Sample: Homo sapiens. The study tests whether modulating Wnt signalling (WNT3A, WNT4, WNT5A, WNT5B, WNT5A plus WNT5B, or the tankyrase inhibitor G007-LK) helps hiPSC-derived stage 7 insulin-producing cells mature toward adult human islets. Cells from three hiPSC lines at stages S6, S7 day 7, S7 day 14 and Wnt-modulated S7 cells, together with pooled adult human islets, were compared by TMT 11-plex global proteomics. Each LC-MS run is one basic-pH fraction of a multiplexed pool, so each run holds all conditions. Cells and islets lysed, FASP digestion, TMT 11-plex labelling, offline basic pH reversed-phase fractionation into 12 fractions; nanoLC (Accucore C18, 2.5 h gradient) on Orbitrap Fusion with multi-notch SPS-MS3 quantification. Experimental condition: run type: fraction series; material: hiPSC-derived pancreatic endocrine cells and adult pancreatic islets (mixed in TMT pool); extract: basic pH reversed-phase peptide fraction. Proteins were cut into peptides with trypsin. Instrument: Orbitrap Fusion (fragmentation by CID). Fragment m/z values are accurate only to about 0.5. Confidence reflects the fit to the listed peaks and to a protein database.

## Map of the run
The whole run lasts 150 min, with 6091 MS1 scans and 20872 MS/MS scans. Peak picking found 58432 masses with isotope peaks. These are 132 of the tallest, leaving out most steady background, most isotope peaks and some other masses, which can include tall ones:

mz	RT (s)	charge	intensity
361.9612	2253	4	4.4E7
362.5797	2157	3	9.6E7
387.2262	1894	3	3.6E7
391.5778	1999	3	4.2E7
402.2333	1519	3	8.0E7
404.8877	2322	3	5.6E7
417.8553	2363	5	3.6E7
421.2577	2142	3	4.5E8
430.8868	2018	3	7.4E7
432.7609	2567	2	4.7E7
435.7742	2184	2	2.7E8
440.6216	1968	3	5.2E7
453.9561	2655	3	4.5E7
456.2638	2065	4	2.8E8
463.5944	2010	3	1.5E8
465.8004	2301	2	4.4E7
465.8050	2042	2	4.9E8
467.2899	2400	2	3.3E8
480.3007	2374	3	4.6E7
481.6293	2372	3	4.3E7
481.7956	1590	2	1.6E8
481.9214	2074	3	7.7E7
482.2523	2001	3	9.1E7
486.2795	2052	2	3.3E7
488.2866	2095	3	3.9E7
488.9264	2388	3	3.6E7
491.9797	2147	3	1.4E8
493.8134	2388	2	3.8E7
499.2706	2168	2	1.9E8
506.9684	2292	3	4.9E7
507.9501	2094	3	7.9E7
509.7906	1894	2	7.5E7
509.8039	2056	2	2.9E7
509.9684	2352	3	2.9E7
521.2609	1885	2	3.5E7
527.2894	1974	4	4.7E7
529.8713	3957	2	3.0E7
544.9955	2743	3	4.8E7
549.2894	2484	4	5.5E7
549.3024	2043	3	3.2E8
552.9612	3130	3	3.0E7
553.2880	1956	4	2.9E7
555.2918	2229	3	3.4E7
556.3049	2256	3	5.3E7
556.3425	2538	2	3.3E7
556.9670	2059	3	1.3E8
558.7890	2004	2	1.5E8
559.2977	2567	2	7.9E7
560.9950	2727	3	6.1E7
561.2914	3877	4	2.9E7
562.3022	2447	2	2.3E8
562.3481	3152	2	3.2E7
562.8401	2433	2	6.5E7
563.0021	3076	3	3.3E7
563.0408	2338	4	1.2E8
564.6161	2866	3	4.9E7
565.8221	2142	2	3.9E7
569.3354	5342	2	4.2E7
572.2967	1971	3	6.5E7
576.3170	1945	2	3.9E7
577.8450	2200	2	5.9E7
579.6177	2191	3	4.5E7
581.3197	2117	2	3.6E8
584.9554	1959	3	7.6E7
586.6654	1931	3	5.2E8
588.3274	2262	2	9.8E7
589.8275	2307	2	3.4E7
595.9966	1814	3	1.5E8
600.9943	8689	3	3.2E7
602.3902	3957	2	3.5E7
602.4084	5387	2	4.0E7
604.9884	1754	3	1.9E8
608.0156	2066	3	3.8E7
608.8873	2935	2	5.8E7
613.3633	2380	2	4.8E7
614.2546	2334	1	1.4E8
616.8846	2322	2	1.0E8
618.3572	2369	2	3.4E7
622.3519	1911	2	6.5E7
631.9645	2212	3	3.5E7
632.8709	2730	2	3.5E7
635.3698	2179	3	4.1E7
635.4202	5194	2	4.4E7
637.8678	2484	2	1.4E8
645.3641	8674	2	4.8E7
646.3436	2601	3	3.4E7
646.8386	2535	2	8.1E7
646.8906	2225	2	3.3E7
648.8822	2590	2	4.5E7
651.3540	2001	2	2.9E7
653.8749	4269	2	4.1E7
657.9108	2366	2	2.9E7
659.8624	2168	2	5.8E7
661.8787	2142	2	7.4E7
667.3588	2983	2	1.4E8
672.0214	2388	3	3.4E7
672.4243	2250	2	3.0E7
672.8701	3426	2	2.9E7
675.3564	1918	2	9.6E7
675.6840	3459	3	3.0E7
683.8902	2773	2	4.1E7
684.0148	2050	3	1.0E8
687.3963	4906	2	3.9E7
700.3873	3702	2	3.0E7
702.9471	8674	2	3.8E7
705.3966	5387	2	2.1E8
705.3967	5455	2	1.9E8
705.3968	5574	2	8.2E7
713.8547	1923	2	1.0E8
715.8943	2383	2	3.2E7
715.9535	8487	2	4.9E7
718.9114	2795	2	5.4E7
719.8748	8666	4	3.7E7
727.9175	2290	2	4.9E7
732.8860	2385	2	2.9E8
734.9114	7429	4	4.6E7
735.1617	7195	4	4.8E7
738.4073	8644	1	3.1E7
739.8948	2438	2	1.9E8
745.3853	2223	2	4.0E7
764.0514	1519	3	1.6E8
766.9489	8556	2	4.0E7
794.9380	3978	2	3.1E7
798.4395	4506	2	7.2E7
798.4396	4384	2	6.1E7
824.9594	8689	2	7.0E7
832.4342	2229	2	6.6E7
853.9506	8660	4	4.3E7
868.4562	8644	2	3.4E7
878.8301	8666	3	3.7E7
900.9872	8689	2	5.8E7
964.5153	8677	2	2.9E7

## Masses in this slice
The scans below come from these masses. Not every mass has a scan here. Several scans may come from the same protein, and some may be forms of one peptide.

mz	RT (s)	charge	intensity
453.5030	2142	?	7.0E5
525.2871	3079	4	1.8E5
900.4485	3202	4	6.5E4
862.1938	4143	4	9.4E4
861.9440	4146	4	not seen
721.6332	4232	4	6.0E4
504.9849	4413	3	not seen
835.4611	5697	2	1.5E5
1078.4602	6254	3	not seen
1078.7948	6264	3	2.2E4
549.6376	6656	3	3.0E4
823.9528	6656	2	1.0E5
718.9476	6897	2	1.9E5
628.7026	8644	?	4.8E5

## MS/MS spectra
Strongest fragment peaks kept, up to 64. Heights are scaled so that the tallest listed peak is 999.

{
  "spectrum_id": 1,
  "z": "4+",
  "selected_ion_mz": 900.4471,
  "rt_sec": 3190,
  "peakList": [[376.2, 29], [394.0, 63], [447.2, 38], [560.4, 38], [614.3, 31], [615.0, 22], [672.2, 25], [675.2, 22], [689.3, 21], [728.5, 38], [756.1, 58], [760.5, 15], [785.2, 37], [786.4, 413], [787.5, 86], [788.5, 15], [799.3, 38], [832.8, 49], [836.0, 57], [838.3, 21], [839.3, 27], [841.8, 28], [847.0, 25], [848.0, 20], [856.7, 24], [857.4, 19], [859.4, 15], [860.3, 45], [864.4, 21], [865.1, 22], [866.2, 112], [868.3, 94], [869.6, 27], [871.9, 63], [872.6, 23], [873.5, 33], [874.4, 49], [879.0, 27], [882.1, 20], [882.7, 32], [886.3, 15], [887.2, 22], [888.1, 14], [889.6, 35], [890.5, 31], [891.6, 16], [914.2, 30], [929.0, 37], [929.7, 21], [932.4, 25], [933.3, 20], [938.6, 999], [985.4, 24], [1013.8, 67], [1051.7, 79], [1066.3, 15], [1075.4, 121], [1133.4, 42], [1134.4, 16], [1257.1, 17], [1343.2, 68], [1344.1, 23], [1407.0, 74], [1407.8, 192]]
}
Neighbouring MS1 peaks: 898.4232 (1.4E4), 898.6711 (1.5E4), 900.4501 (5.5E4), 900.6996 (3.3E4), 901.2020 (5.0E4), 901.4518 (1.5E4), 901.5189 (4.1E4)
Peptide call: (tmt)-AQTPENK(tmt)PGHMEQDEDSC(cam)TAQPELAK(tmt) (prob. 99%)
Protein: Protein phosphatase Slingshot homolog 2 (SSH2, Q76I76)
Identified fragments: 376.2: y1 | 447.2: y2 | 560.4: y3 | 689.3: y4 | 786.4: y5 | 985.4: y7 | 847.0: y13++ | 1343.2: b20++ | 938.6: b21+++ | 1075.4: b25+++ | 866.2: b19-H2O+++ | 787.5: y5 iso1

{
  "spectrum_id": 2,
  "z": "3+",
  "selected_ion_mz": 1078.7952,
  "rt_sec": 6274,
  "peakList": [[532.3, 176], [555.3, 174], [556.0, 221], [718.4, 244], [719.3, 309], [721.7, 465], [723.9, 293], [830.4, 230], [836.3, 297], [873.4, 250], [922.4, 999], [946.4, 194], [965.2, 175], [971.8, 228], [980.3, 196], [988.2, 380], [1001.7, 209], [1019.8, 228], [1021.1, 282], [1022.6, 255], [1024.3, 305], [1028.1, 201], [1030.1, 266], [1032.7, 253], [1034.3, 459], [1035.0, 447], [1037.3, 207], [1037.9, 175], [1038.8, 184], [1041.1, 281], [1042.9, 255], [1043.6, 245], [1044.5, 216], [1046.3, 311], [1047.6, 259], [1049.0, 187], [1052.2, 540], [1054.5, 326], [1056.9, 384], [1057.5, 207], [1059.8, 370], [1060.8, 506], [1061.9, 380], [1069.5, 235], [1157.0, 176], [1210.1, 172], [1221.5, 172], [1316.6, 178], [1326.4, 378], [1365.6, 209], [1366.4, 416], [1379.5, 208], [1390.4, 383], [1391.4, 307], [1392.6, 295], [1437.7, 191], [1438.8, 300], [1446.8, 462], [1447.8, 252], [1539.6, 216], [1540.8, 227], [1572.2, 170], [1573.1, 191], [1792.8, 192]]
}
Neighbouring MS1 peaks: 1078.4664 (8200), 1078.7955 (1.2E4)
Peptide call: (tmt)-C(cam)IPSEWIC(cam)DGDN(deam)DC(cam)GDMSDEDK(tmt)R via the M+1 peak (prob. 40%)
Protein: Low-density lipoprotein receptor-related protein 2 (LRP2, P98164), if the peptide is right
Identified fragments: 532.3: y2 | 555.3: y7++ | 836.3: y12++ | 922.4: y14++ | 980.3: y15++ | 1059.8: y16++ | 1366.4: y21++ | 1390.4: b9 | 1792.8: b13 | 1539.6: y11-NH3 | 830.4: b12-H2O++ | 1391.4: b9 iso1

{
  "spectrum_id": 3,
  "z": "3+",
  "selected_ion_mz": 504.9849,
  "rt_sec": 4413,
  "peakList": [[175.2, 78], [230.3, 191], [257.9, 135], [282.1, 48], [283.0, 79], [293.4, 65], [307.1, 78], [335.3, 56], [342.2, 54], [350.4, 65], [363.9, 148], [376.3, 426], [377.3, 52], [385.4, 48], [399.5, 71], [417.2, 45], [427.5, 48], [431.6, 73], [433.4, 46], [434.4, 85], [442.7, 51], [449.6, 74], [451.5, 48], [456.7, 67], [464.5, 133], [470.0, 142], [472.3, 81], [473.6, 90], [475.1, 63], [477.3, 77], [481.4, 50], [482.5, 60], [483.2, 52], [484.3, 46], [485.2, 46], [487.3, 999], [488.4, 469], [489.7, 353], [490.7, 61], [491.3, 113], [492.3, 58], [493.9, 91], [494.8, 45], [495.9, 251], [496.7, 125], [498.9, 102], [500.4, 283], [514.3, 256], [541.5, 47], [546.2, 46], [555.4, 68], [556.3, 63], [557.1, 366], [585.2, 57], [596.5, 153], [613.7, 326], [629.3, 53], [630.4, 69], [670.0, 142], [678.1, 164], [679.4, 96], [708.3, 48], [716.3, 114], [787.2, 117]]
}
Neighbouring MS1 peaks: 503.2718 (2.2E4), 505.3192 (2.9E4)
Peptide call: (tmt)-RQVIASDLIIR (prob. 99%)
Protein: Low-density lipoprotein receptor-related protein 2 (LRP2, P98164)
Identified fragments: 175.2: y1 | 629.3: y5 | 716.3: y6 | 363.9: b4++ | 557.1: b8++ | 613.7: b9++ | 670.0: b10++ | 257.9: b2++ or y4++ | 491.3: b7-H2O++ or y9-H2O++ | 500.4: y9++ or b7++ | 514.3: y4 or b2

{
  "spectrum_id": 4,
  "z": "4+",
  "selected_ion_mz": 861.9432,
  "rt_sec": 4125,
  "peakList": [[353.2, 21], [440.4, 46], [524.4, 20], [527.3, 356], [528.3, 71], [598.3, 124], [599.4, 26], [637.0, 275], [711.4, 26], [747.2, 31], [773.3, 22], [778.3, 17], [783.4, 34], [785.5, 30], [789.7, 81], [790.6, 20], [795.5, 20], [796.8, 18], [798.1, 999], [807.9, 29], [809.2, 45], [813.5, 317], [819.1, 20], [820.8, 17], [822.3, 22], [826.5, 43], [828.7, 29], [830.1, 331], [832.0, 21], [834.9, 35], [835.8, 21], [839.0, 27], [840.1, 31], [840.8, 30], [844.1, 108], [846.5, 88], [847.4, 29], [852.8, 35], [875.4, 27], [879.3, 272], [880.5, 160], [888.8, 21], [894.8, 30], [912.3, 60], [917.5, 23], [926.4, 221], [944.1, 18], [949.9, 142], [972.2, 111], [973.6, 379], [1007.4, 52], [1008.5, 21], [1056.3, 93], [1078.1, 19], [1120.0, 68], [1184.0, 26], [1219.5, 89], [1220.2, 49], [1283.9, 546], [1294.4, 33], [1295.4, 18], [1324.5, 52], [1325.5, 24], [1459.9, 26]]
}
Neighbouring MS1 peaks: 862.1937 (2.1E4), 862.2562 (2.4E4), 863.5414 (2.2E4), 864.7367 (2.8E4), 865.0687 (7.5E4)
Peptide call: (tmt)-YSEATEHPGAPPQPPPPQQQAQPALAPPSAR (prob. 90%)
Protein: Microtubule-associated protein 6 (MAP6, Q96JE9)
Identified fragments: 527.3: y5 | 598.3: y6 | 711.4: y7 | 879.3: y9 | 440.4: y9++ | 1007.4: y10 | 926.4: y18++ | 524.4: b7++ | 637.0: b10++ | 798.1: b13++ | 846.5: b14++ | 894.8: b15++ | 1056.3: b18++ | 1120.0: b19++ | 1184.0: b20++ | 1219.5: b21++ | 1283.9: b22++ | 1459.9: b26++ | 528.3: y5 iso1 | 599.4: y6 iso1 | 1008.5: y10 iso1

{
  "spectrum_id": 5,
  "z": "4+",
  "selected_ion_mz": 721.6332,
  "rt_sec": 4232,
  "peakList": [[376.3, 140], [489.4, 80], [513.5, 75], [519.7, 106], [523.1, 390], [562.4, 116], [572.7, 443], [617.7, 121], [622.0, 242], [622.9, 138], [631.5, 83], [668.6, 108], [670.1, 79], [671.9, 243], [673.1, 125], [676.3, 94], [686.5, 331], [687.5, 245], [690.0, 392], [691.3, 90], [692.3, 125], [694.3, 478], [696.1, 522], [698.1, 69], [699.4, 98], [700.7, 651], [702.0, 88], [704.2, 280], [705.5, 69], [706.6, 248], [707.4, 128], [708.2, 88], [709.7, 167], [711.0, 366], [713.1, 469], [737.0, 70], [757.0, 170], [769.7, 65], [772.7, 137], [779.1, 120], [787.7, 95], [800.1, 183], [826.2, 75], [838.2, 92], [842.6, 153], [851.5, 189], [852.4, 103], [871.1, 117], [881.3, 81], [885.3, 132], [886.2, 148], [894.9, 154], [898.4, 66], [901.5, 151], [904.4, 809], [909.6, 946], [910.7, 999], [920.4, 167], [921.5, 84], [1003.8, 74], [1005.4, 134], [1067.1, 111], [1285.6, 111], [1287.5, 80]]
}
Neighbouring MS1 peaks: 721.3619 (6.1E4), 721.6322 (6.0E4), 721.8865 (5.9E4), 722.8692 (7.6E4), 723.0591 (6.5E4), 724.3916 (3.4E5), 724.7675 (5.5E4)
Peptide call: (tmt)-GAEK(tmt)AEVVETTQVYTEEETRR (prob. 99%)
Protein: Plectin (PLEC, Q15149)
Identified fragments: 920.4: y7 | 706.6: y11++ | 757.0: y12++ | 871.1: y14++ | 800.1: y18+++ | 523.1: b6++ | 572.7: b7++ | 622.0: b8++ | 686.5: b9++ | 737.0: b10++ | 787.7: b11++ | 851.5: b12++ | 921.5: y7 iso1

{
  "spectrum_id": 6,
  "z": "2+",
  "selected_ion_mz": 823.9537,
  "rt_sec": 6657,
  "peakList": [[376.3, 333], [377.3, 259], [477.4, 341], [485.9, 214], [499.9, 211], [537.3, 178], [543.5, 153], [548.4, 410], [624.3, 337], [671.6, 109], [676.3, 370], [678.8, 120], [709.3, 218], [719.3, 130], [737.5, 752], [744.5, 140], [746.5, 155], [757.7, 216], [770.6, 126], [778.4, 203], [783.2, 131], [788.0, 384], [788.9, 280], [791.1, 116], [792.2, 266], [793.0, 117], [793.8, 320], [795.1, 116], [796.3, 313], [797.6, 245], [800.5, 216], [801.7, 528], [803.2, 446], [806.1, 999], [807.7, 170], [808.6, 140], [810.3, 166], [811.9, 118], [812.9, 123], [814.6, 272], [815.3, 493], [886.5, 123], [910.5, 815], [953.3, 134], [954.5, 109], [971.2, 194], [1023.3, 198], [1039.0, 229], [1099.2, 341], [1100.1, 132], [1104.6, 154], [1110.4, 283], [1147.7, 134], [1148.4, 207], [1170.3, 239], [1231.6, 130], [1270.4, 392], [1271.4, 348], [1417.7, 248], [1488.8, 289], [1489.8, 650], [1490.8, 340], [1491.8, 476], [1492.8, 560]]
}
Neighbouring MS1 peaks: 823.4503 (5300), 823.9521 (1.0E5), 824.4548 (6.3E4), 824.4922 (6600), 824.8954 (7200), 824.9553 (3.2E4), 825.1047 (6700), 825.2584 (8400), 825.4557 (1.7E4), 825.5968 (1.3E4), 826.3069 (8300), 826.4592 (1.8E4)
Peptide call: (tmt)-FC(cam)SLSFQATK(tmt) (prob. 99%)
Protein: Tudor domain-containing protein 7 (TDRD7, Q8NHU6)
Identified fragments: 376.3: y1 | 477.4: y2 | 548.4: y3 | 676.3: y4 | 910.5: y6 | 1110.4: y8 | 1270.4: y9 | 537.3: b2 | 624.3: b3 | 737.5: b4 | 971.2: b6 | 719.3: b4-H2O | 953.3: b6-H2O | 709.3: a4 | 815.3: prec-H2O++ | 1271.4: y9 iso1

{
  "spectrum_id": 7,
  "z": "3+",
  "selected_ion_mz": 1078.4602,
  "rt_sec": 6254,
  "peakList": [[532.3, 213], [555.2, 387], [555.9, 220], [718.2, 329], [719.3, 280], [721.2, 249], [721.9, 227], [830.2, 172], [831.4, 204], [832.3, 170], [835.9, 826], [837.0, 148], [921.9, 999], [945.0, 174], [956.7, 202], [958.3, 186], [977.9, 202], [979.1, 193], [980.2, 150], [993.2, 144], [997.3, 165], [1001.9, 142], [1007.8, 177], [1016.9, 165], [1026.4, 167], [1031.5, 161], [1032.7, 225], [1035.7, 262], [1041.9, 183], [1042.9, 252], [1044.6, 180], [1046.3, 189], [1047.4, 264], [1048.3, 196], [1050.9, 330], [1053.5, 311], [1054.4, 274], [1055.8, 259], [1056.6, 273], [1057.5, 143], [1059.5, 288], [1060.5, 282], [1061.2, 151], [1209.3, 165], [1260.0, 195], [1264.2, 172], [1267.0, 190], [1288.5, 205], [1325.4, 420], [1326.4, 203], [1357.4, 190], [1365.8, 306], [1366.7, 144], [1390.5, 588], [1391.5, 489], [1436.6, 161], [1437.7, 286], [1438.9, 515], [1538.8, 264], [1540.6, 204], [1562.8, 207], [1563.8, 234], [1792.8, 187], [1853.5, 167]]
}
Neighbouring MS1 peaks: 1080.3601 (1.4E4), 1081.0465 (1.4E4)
Peptide call: (tmt)-C(cam)IPSEWIC(cam)DGDNDC(cam)GDMSDEDK(tmt)R via the M+1 peak (prob. 50%)
Protein: Low-density lipoprotein receptor-related protein 2 (LRP2, P98164), if the peptide is right
Identified fragments: 532.3: y2 | 555.2: y7++ | 835.9: y12++ | 921.9: y14++ | 1059.5: y16++ | 1209.3: y18++ | 1365.8: y21++ | 1390.5: b9 | 1562.8: b11 | 1053.5: b16-H2O++ | 1391.5: b9 iso1 | 1563.8: b11 iso1

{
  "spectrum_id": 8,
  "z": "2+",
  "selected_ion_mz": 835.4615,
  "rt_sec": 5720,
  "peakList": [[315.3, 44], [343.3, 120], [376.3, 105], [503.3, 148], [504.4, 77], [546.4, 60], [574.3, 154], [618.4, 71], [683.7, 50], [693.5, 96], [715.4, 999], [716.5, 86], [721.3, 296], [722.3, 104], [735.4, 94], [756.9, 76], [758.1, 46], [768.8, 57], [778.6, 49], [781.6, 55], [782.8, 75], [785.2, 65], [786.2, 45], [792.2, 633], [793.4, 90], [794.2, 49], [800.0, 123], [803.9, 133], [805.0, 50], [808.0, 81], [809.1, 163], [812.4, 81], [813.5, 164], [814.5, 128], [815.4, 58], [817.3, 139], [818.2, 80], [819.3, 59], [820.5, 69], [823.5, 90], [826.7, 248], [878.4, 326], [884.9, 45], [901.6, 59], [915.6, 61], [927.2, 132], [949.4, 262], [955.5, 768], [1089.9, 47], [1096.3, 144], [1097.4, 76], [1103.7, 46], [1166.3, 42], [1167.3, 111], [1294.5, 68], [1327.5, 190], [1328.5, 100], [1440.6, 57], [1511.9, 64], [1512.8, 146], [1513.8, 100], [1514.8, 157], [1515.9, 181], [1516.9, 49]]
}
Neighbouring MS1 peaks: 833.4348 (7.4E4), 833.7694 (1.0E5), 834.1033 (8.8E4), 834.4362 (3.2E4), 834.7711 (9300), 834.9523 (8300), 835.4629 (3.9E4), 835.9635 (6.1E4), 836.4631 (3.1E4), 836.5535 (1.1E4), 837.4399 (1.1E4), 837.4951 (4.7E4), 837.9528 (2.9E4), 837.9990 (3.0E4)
Peptide call: (tmt)-LC(cam)AFAYPNQK(tmt) (prob. 99%)
Protein: Developmental pluripotency-associated protein 4 (DPPA4, Q7L190)
Identified fragments: 376.3: y1 | 618.4: y3 | 715.4: y4 | 878.4: y5 | 949.4: y6 | 1167.3: y8 | 1327.5: y9 | 343.3: b1 | 503.3: b2 | 574.3: b3 | 721.3: b4 | 792.2: b5 | 955.5: b6 | 1294.5: b9 | 315.3: a1 | 546.4: a3 | 693.5: a4 | 826.7: prec-H2O++ | 716.5: y4 iso1 | 722.3: b4 iso1 | 793.4: b5 iso1 | 1328.5: y9 iso1

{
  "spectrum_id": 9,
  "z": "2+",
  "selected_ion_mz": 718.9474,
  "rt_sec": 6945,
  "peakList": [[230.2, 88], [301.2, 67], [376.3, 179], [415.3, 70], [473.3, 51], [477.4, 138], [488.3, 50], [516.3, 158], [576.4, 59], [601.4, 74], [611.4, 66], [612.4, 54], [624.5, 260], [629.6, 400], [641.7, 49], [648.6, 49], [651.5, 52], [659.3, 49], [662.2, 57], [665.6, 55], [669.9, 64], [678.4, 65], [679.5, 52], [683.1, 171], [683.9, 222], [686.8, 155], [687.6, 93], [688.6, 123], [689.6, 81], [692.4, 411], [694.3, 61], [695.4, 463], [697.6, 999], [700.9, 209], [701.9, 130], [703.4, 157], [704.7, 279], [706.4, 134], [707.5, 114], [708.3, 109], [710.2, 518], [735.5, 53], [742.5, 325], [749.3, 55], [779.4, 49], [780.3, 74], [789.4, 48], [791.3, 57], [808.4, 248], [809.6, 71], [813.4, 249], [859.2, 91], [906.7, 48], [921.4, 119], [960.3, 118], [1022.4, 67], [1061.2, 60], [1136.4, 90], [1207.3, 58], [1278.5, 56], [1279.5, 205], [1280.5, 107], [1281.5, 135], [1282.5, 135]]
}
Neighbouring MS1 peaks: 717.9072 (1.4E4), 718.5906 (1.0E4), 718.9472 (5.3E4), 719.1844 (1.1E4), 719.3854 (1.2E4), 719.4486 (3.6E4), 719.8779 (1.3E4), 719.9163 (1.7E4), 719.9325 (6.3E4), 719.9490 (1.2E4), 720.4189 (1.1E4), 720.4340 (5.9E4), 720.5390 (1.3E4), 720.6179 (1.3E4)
Peptide call: (tmt)-ANTLIAFTK(tmt) (prob. 99%)
Protein: Mediator of RNA polymerase II transcription subunit 14 (MED14, O60244)
Identified fragments: 376.3: y1 | 477.4: y2 | 624.5: y3 | 695.4: y4 | 808.4: y5 | 921.4: y6 | 301.2: b1 | 415.3: b2 | 516.3: b3 | 629.6: b4 | 742.5: b5 | 813.4: b6 | 960.3: b7 | 678.4: y4-NH3 | 611.4: b4-H2O | 488.3: a3 | 601.4: a4 | 710.2: prec-H2O++ | 809.6: y5 iso1

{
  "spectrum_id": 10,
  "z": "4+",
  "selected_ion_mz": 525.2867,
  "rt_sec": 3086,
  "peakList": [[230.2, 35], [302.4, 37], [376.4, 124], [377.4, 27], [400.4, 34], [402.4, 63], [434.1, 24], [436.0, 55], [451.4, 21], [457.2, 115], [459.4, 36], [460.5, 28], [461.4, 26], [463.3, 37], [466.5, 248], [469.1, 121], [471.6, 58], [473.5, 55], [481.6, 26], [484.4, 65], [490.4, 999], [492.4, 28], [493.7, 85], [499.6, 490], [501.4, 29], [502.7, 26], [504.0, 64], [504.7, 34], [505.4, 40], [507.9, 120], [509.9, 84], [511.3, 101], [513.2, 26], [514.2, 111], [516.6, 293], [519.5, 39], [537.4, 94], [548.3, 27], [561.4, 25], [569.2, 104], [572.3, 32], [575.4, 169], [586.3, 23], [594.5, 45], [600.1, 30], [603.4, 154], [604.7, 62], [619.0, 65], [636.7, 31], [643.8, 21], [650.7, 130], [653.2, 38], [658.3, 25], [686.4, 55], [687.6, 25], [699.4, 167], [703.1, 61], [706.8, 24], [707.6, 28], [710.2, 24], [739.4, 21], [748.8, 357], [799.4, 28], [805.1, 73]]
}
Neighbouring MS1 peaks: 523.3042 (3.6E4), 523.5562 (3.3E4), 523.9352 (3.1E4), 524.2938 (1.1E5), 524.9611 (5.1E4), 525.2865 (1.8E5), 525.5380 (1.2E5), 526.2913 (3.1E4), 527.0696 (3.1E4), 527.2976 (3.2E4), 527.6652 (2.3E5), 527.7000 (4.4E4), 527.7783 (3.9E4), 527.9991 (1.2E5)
Peptide call: (tmt)-VQN(deam)NLYHHC(cam)VINK(tmt) (prob. 80%) or (tmt)-VQNN(deam)LYHHC(cam)VINK(tmt) (prob. 15%)
Protein: Nuclear pore complex protein Nup160 (NUP160, Q12769)
Identified fragments (first sequence): 376.4: y1 | 490.4: y2 | 603.4: y3 | 650.7: y8++ | 509.9: y10+++ | 457.2: b2 | 572.3: b3 | 686.4: b4 | 799.4: b5 | 466.5: b9+++ | 748.8: b10++ | 499.6: b10+++ | 537.4: b11+++ | 575.4: b12+++ | 569.2: y7++ or b12-H2O+++ | 377.4: y1 iso1

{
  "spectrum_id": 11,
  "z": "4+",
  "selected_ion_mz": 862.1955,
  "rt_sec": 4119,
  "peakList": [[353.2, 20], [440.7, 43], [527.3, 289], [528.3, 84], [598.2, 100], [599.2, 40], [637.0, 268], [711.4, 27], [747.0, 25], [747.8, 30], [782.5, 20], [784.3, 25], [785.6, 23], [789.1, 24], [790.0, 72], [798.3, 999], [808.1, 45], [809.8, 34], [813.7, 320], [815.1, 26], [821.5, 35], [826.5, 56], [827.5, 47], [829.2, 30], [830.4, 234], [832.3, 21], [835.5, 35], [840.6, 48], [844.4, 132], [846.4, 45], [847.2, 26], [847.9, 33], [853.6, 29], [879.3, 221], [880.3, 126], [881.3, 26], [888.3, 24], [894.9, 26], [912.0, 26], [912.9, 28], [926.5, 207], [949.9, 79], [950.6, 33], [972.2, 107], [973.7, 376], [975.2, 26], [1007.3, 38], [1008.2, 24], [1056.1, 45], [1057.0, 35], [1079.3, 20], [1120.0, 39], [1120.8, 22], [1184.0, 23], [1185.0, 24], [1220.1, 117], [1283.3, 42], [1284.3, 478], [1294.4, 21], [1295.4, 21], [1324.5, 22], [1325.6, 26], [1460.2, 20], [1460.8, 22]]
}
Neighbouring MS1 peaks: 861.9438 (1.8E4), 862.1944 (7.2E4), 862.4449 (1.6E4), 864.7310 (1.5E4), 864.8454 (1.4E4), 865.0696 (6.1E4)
Peptide call: (tmt)-YSEATEHPGAPPQPPPPQQQAQPALAPPSAR via the M+1 peak (prob. 55%) or (tmt)-YSEATEHPGAPPQPPPPQQQAQ(deam)PALAPPSAR (prob. 15%) or (tmt)-YSEATEHPGAPPQPPPPQQQ(deam)AQPALAPPSAR (prob. 10%)
Protein: Microtubule-associated protein 6 (MAP6, Q96JE9)
Identified fragments (first sequence): 527.3: y5 | 598.2: y6 | 711.4: y7 | 782.5: y8 | 879.3: y9 | 637.0: b10++ | 798.3: b13++ | 894.9: b15++ | 1056.1: b18++ | 1120.0: b19++ | 1184.0: b20++ | 1220.1: b21++ | 528.3: y5 iso1 | 599.2: y6 iso1 | 880.3: y9 iso1

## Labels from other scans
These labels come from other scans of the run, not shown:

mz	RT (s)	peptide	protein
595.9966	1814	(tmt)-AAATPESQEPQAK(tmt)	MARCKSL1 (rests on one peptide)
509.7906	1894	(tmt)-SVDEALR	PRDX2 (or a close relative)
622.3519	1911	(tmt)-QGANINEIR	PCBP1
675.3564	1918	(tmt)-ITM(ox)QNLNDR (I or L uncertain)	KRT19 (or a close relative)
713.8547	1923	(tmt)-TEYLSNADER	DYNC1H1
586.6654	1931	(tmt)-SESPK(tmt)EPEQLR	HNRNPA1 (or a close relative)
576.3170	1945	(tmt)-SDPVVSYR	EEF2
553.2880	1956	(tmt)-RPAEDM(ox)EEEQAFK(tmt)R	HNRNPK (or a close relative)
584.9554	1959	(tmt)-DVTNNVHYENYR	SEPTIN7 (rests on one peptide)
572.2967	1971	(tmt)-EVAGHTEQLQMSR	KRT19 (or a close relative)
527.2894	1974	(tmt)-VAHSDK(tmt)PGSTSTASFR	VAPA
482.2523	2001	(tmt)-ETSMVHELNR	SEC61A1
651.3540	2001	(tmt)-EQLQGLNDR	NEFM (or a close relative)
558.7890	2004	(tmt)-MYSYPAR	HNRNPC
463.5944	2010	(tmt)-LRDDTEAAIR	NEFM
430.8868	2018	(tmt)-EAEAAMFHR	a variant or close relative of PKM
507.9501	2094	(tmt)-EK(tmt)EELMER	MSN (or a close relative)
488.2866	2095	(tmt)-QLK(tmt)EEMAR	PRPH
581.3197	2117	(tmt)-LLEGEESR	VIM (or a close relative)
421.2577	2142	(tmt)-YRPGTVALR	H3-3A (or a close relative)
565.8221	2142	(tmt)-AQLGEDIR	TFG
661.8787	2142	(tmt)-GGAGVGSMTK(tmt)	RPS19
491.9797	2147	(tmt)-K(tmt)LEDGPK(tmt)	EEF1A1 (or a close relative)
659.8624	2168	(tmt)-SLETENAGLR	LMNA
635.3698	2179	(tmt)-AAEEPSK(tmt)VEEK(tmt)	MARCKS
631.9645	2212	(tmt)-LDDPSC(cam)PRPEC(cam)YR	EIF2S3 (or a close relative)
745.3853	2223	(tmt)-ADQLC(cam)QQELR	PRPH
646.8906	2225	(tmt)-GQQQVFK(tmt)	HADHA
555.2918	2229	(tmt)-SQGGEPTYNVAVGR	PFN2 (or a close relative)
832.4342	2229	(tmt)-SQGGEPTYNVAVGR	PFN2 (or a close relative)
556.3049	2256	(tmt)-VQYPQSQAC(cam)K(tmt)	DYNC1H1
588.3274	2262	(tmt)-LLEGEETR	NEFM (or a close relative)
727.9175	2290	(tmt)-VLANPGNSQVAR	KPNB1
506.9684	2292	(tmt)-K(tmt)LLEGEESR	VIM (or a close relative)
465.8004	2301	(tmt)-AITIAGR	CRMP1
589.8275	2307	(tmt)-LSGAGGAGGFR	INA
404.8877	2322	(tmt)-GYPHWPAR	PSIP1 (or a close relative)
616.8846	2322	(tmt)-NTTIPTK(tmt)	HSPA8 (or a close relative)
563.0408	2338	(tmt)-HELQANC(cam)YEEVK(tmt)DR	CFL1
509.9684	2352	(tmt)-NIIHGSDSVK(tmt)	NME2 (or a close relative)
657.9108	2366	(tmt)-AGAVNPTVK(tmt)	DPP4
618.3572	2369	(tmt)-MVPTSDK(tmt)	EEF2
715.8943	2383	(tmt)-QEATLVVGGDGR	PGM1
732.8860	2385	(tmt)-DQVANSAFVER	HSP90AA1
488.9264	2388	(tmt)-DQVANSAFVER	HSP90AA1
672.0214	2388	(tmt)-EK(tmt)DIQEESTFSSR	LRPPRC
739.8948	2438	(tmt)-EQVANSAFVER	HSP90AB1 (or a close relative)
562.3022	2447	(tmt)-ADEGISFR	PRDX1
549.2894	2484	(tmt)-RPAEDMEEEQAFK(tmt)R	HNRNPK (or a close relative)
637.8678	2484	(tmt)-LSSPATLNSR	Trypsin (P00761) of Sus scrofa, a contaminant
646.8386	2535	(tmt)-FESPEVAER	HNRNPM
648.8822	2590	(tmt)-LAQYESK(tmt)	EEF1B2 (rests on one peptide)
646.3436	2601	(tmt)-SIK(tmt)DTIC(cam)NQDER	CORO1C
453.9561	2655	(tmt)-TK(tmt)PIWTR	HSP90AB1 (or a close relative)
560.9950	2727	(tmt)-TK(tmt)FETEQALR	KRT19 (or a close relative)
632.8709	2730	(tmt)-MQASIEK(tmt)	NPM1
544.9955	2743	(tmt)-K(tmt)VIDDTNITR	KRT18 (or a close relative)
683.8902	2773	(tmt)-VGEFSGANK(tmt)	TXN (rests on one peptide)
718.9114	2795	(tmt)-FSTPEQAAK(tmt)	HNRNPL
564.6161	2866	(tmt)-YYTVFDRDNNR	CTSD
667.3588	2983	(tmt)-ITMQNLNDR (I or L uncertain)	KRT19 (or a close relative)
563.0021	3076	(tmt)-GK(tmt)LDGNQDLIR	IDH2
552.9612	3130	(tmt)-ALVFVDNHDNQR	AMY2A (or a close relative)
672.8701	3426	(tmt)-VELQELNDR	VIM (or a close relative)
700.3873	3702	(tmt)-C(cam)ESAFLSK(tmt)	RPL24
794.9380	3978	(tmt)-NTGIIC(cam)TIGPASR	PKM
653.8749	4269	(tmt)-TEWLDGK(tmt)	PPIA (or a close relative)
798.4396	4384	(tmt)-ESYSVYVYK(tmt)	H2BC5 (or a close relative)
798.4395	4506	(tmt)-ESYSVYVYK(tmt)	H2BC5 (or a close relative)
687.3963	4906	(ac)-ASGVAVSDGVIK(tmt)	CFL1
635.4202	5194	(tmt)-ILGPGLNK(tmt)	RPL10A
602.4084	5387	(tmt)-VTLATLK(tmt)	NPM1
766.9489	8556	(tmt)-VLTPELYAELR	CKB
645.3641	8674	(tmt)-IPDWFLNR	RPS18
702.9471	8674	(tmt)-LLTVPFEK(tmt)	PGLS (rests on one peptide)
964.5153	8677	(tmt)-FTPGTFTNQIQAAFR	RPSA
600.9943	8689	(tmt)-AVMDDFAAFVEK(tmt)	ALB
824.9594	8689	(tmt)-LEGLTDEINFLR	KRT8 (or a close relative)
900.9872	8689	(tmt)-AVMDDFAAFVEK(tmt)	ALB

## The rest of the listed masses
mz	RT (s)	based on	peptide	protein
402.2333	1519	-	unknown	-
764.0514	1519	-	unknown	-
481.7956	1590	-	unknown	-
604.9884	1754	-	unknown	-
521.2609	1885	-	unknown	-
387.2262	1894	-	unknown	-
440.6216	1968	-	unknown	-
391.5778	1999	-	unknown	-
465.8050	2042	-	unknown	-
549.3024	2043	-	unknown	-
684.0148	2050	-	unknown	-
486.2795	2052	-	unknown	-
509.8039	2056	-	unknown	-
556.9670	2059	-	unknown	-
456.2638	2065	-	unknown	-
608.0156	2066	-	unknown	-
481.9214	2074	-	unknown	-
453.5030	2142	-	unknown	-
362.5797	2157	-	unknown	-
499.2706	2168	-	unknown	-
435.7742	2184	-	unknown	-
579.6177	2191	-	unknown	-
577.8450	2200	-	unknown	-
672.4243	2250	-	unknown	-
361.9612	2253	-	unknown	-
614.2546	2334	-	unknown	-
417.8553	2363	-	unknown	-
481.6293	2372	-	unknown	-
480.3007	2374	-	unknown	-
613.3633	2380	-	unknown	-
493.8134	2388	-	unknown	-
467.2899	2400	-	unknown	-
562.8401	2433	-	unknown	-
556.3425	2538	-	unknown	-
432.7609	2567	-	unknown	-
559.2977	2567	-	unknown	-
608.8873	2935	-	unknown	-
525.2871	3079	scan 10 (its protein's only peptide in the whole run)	(tmt)-VQN(deam)NLYHHC(cam)VINK(tmt) (site uncertain)	NUP160 (rests on one peptide)
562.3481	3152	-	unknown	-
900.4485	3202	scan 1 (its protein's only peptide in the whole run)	(tmt)-AQTPENK(tmt)PGHMEQDEDSC(cam)TAQPELAK(tmt)	SSH2 (rests on one peptide)
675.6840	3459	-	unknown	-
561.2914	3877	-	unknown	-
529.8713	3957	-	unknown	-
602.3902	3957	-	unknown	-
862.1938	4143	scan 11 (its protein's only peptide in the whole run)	(tmt)-YSEATEHPGAPPQPPPPQQQAQPALAPPSAR via the M+1 peak (uncertain)	MAP6 (rests on one peptide)
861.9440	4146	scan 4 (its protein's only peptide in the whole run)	(tmt)-YSEATEHPGAPPQPPPPQQQAQPALAPPSAR	MAP6 (rests on one peptide)
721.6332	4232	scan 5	(tmt)-GAEK(tmt)AEVVETTQVYTEEETRR	PLEC
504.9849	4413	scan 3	(tmt)-RQVIASDLIIR	LRP2
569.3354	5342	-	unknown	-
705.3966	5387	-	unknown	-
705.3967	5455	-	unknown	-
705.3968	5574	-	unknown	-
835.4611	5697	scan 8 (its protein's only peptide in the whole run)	(tmt)-LC(cam)AFAYPNQK(tmt)	DPPA4 (rests on one peptide)
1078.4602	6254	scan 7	(tmt)-C(cam)IPSEWIC(cam)DGDNDC(cam)GDMSDEDK(tmt)R via the M+1 peak (only a guess)	LRP2, if the peptide is right
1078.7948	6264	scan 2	(tmt)-C(cam)IPSEWIC(cam)DGDN(deam)DC(cam)GDMSDEDK(tmt)R via the M+1 peak (only a guess)	LRP2, if the peptide is right
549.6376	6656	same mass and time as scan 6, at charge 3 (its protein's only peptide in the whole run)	(tmt)-FC(cam)SLSFQATK(tmt)	TDRD7 (rests on one peptide)
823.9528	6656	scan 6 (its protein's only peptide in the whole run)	(tmt)-FC(cam)SLSFQATK(tmt)	TDRD7 (rests on one peptide)
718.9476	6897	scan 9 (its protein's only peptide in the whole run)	(tmt)-ANTLIAFTK(tmt)	MED14 (rests on one peptide)
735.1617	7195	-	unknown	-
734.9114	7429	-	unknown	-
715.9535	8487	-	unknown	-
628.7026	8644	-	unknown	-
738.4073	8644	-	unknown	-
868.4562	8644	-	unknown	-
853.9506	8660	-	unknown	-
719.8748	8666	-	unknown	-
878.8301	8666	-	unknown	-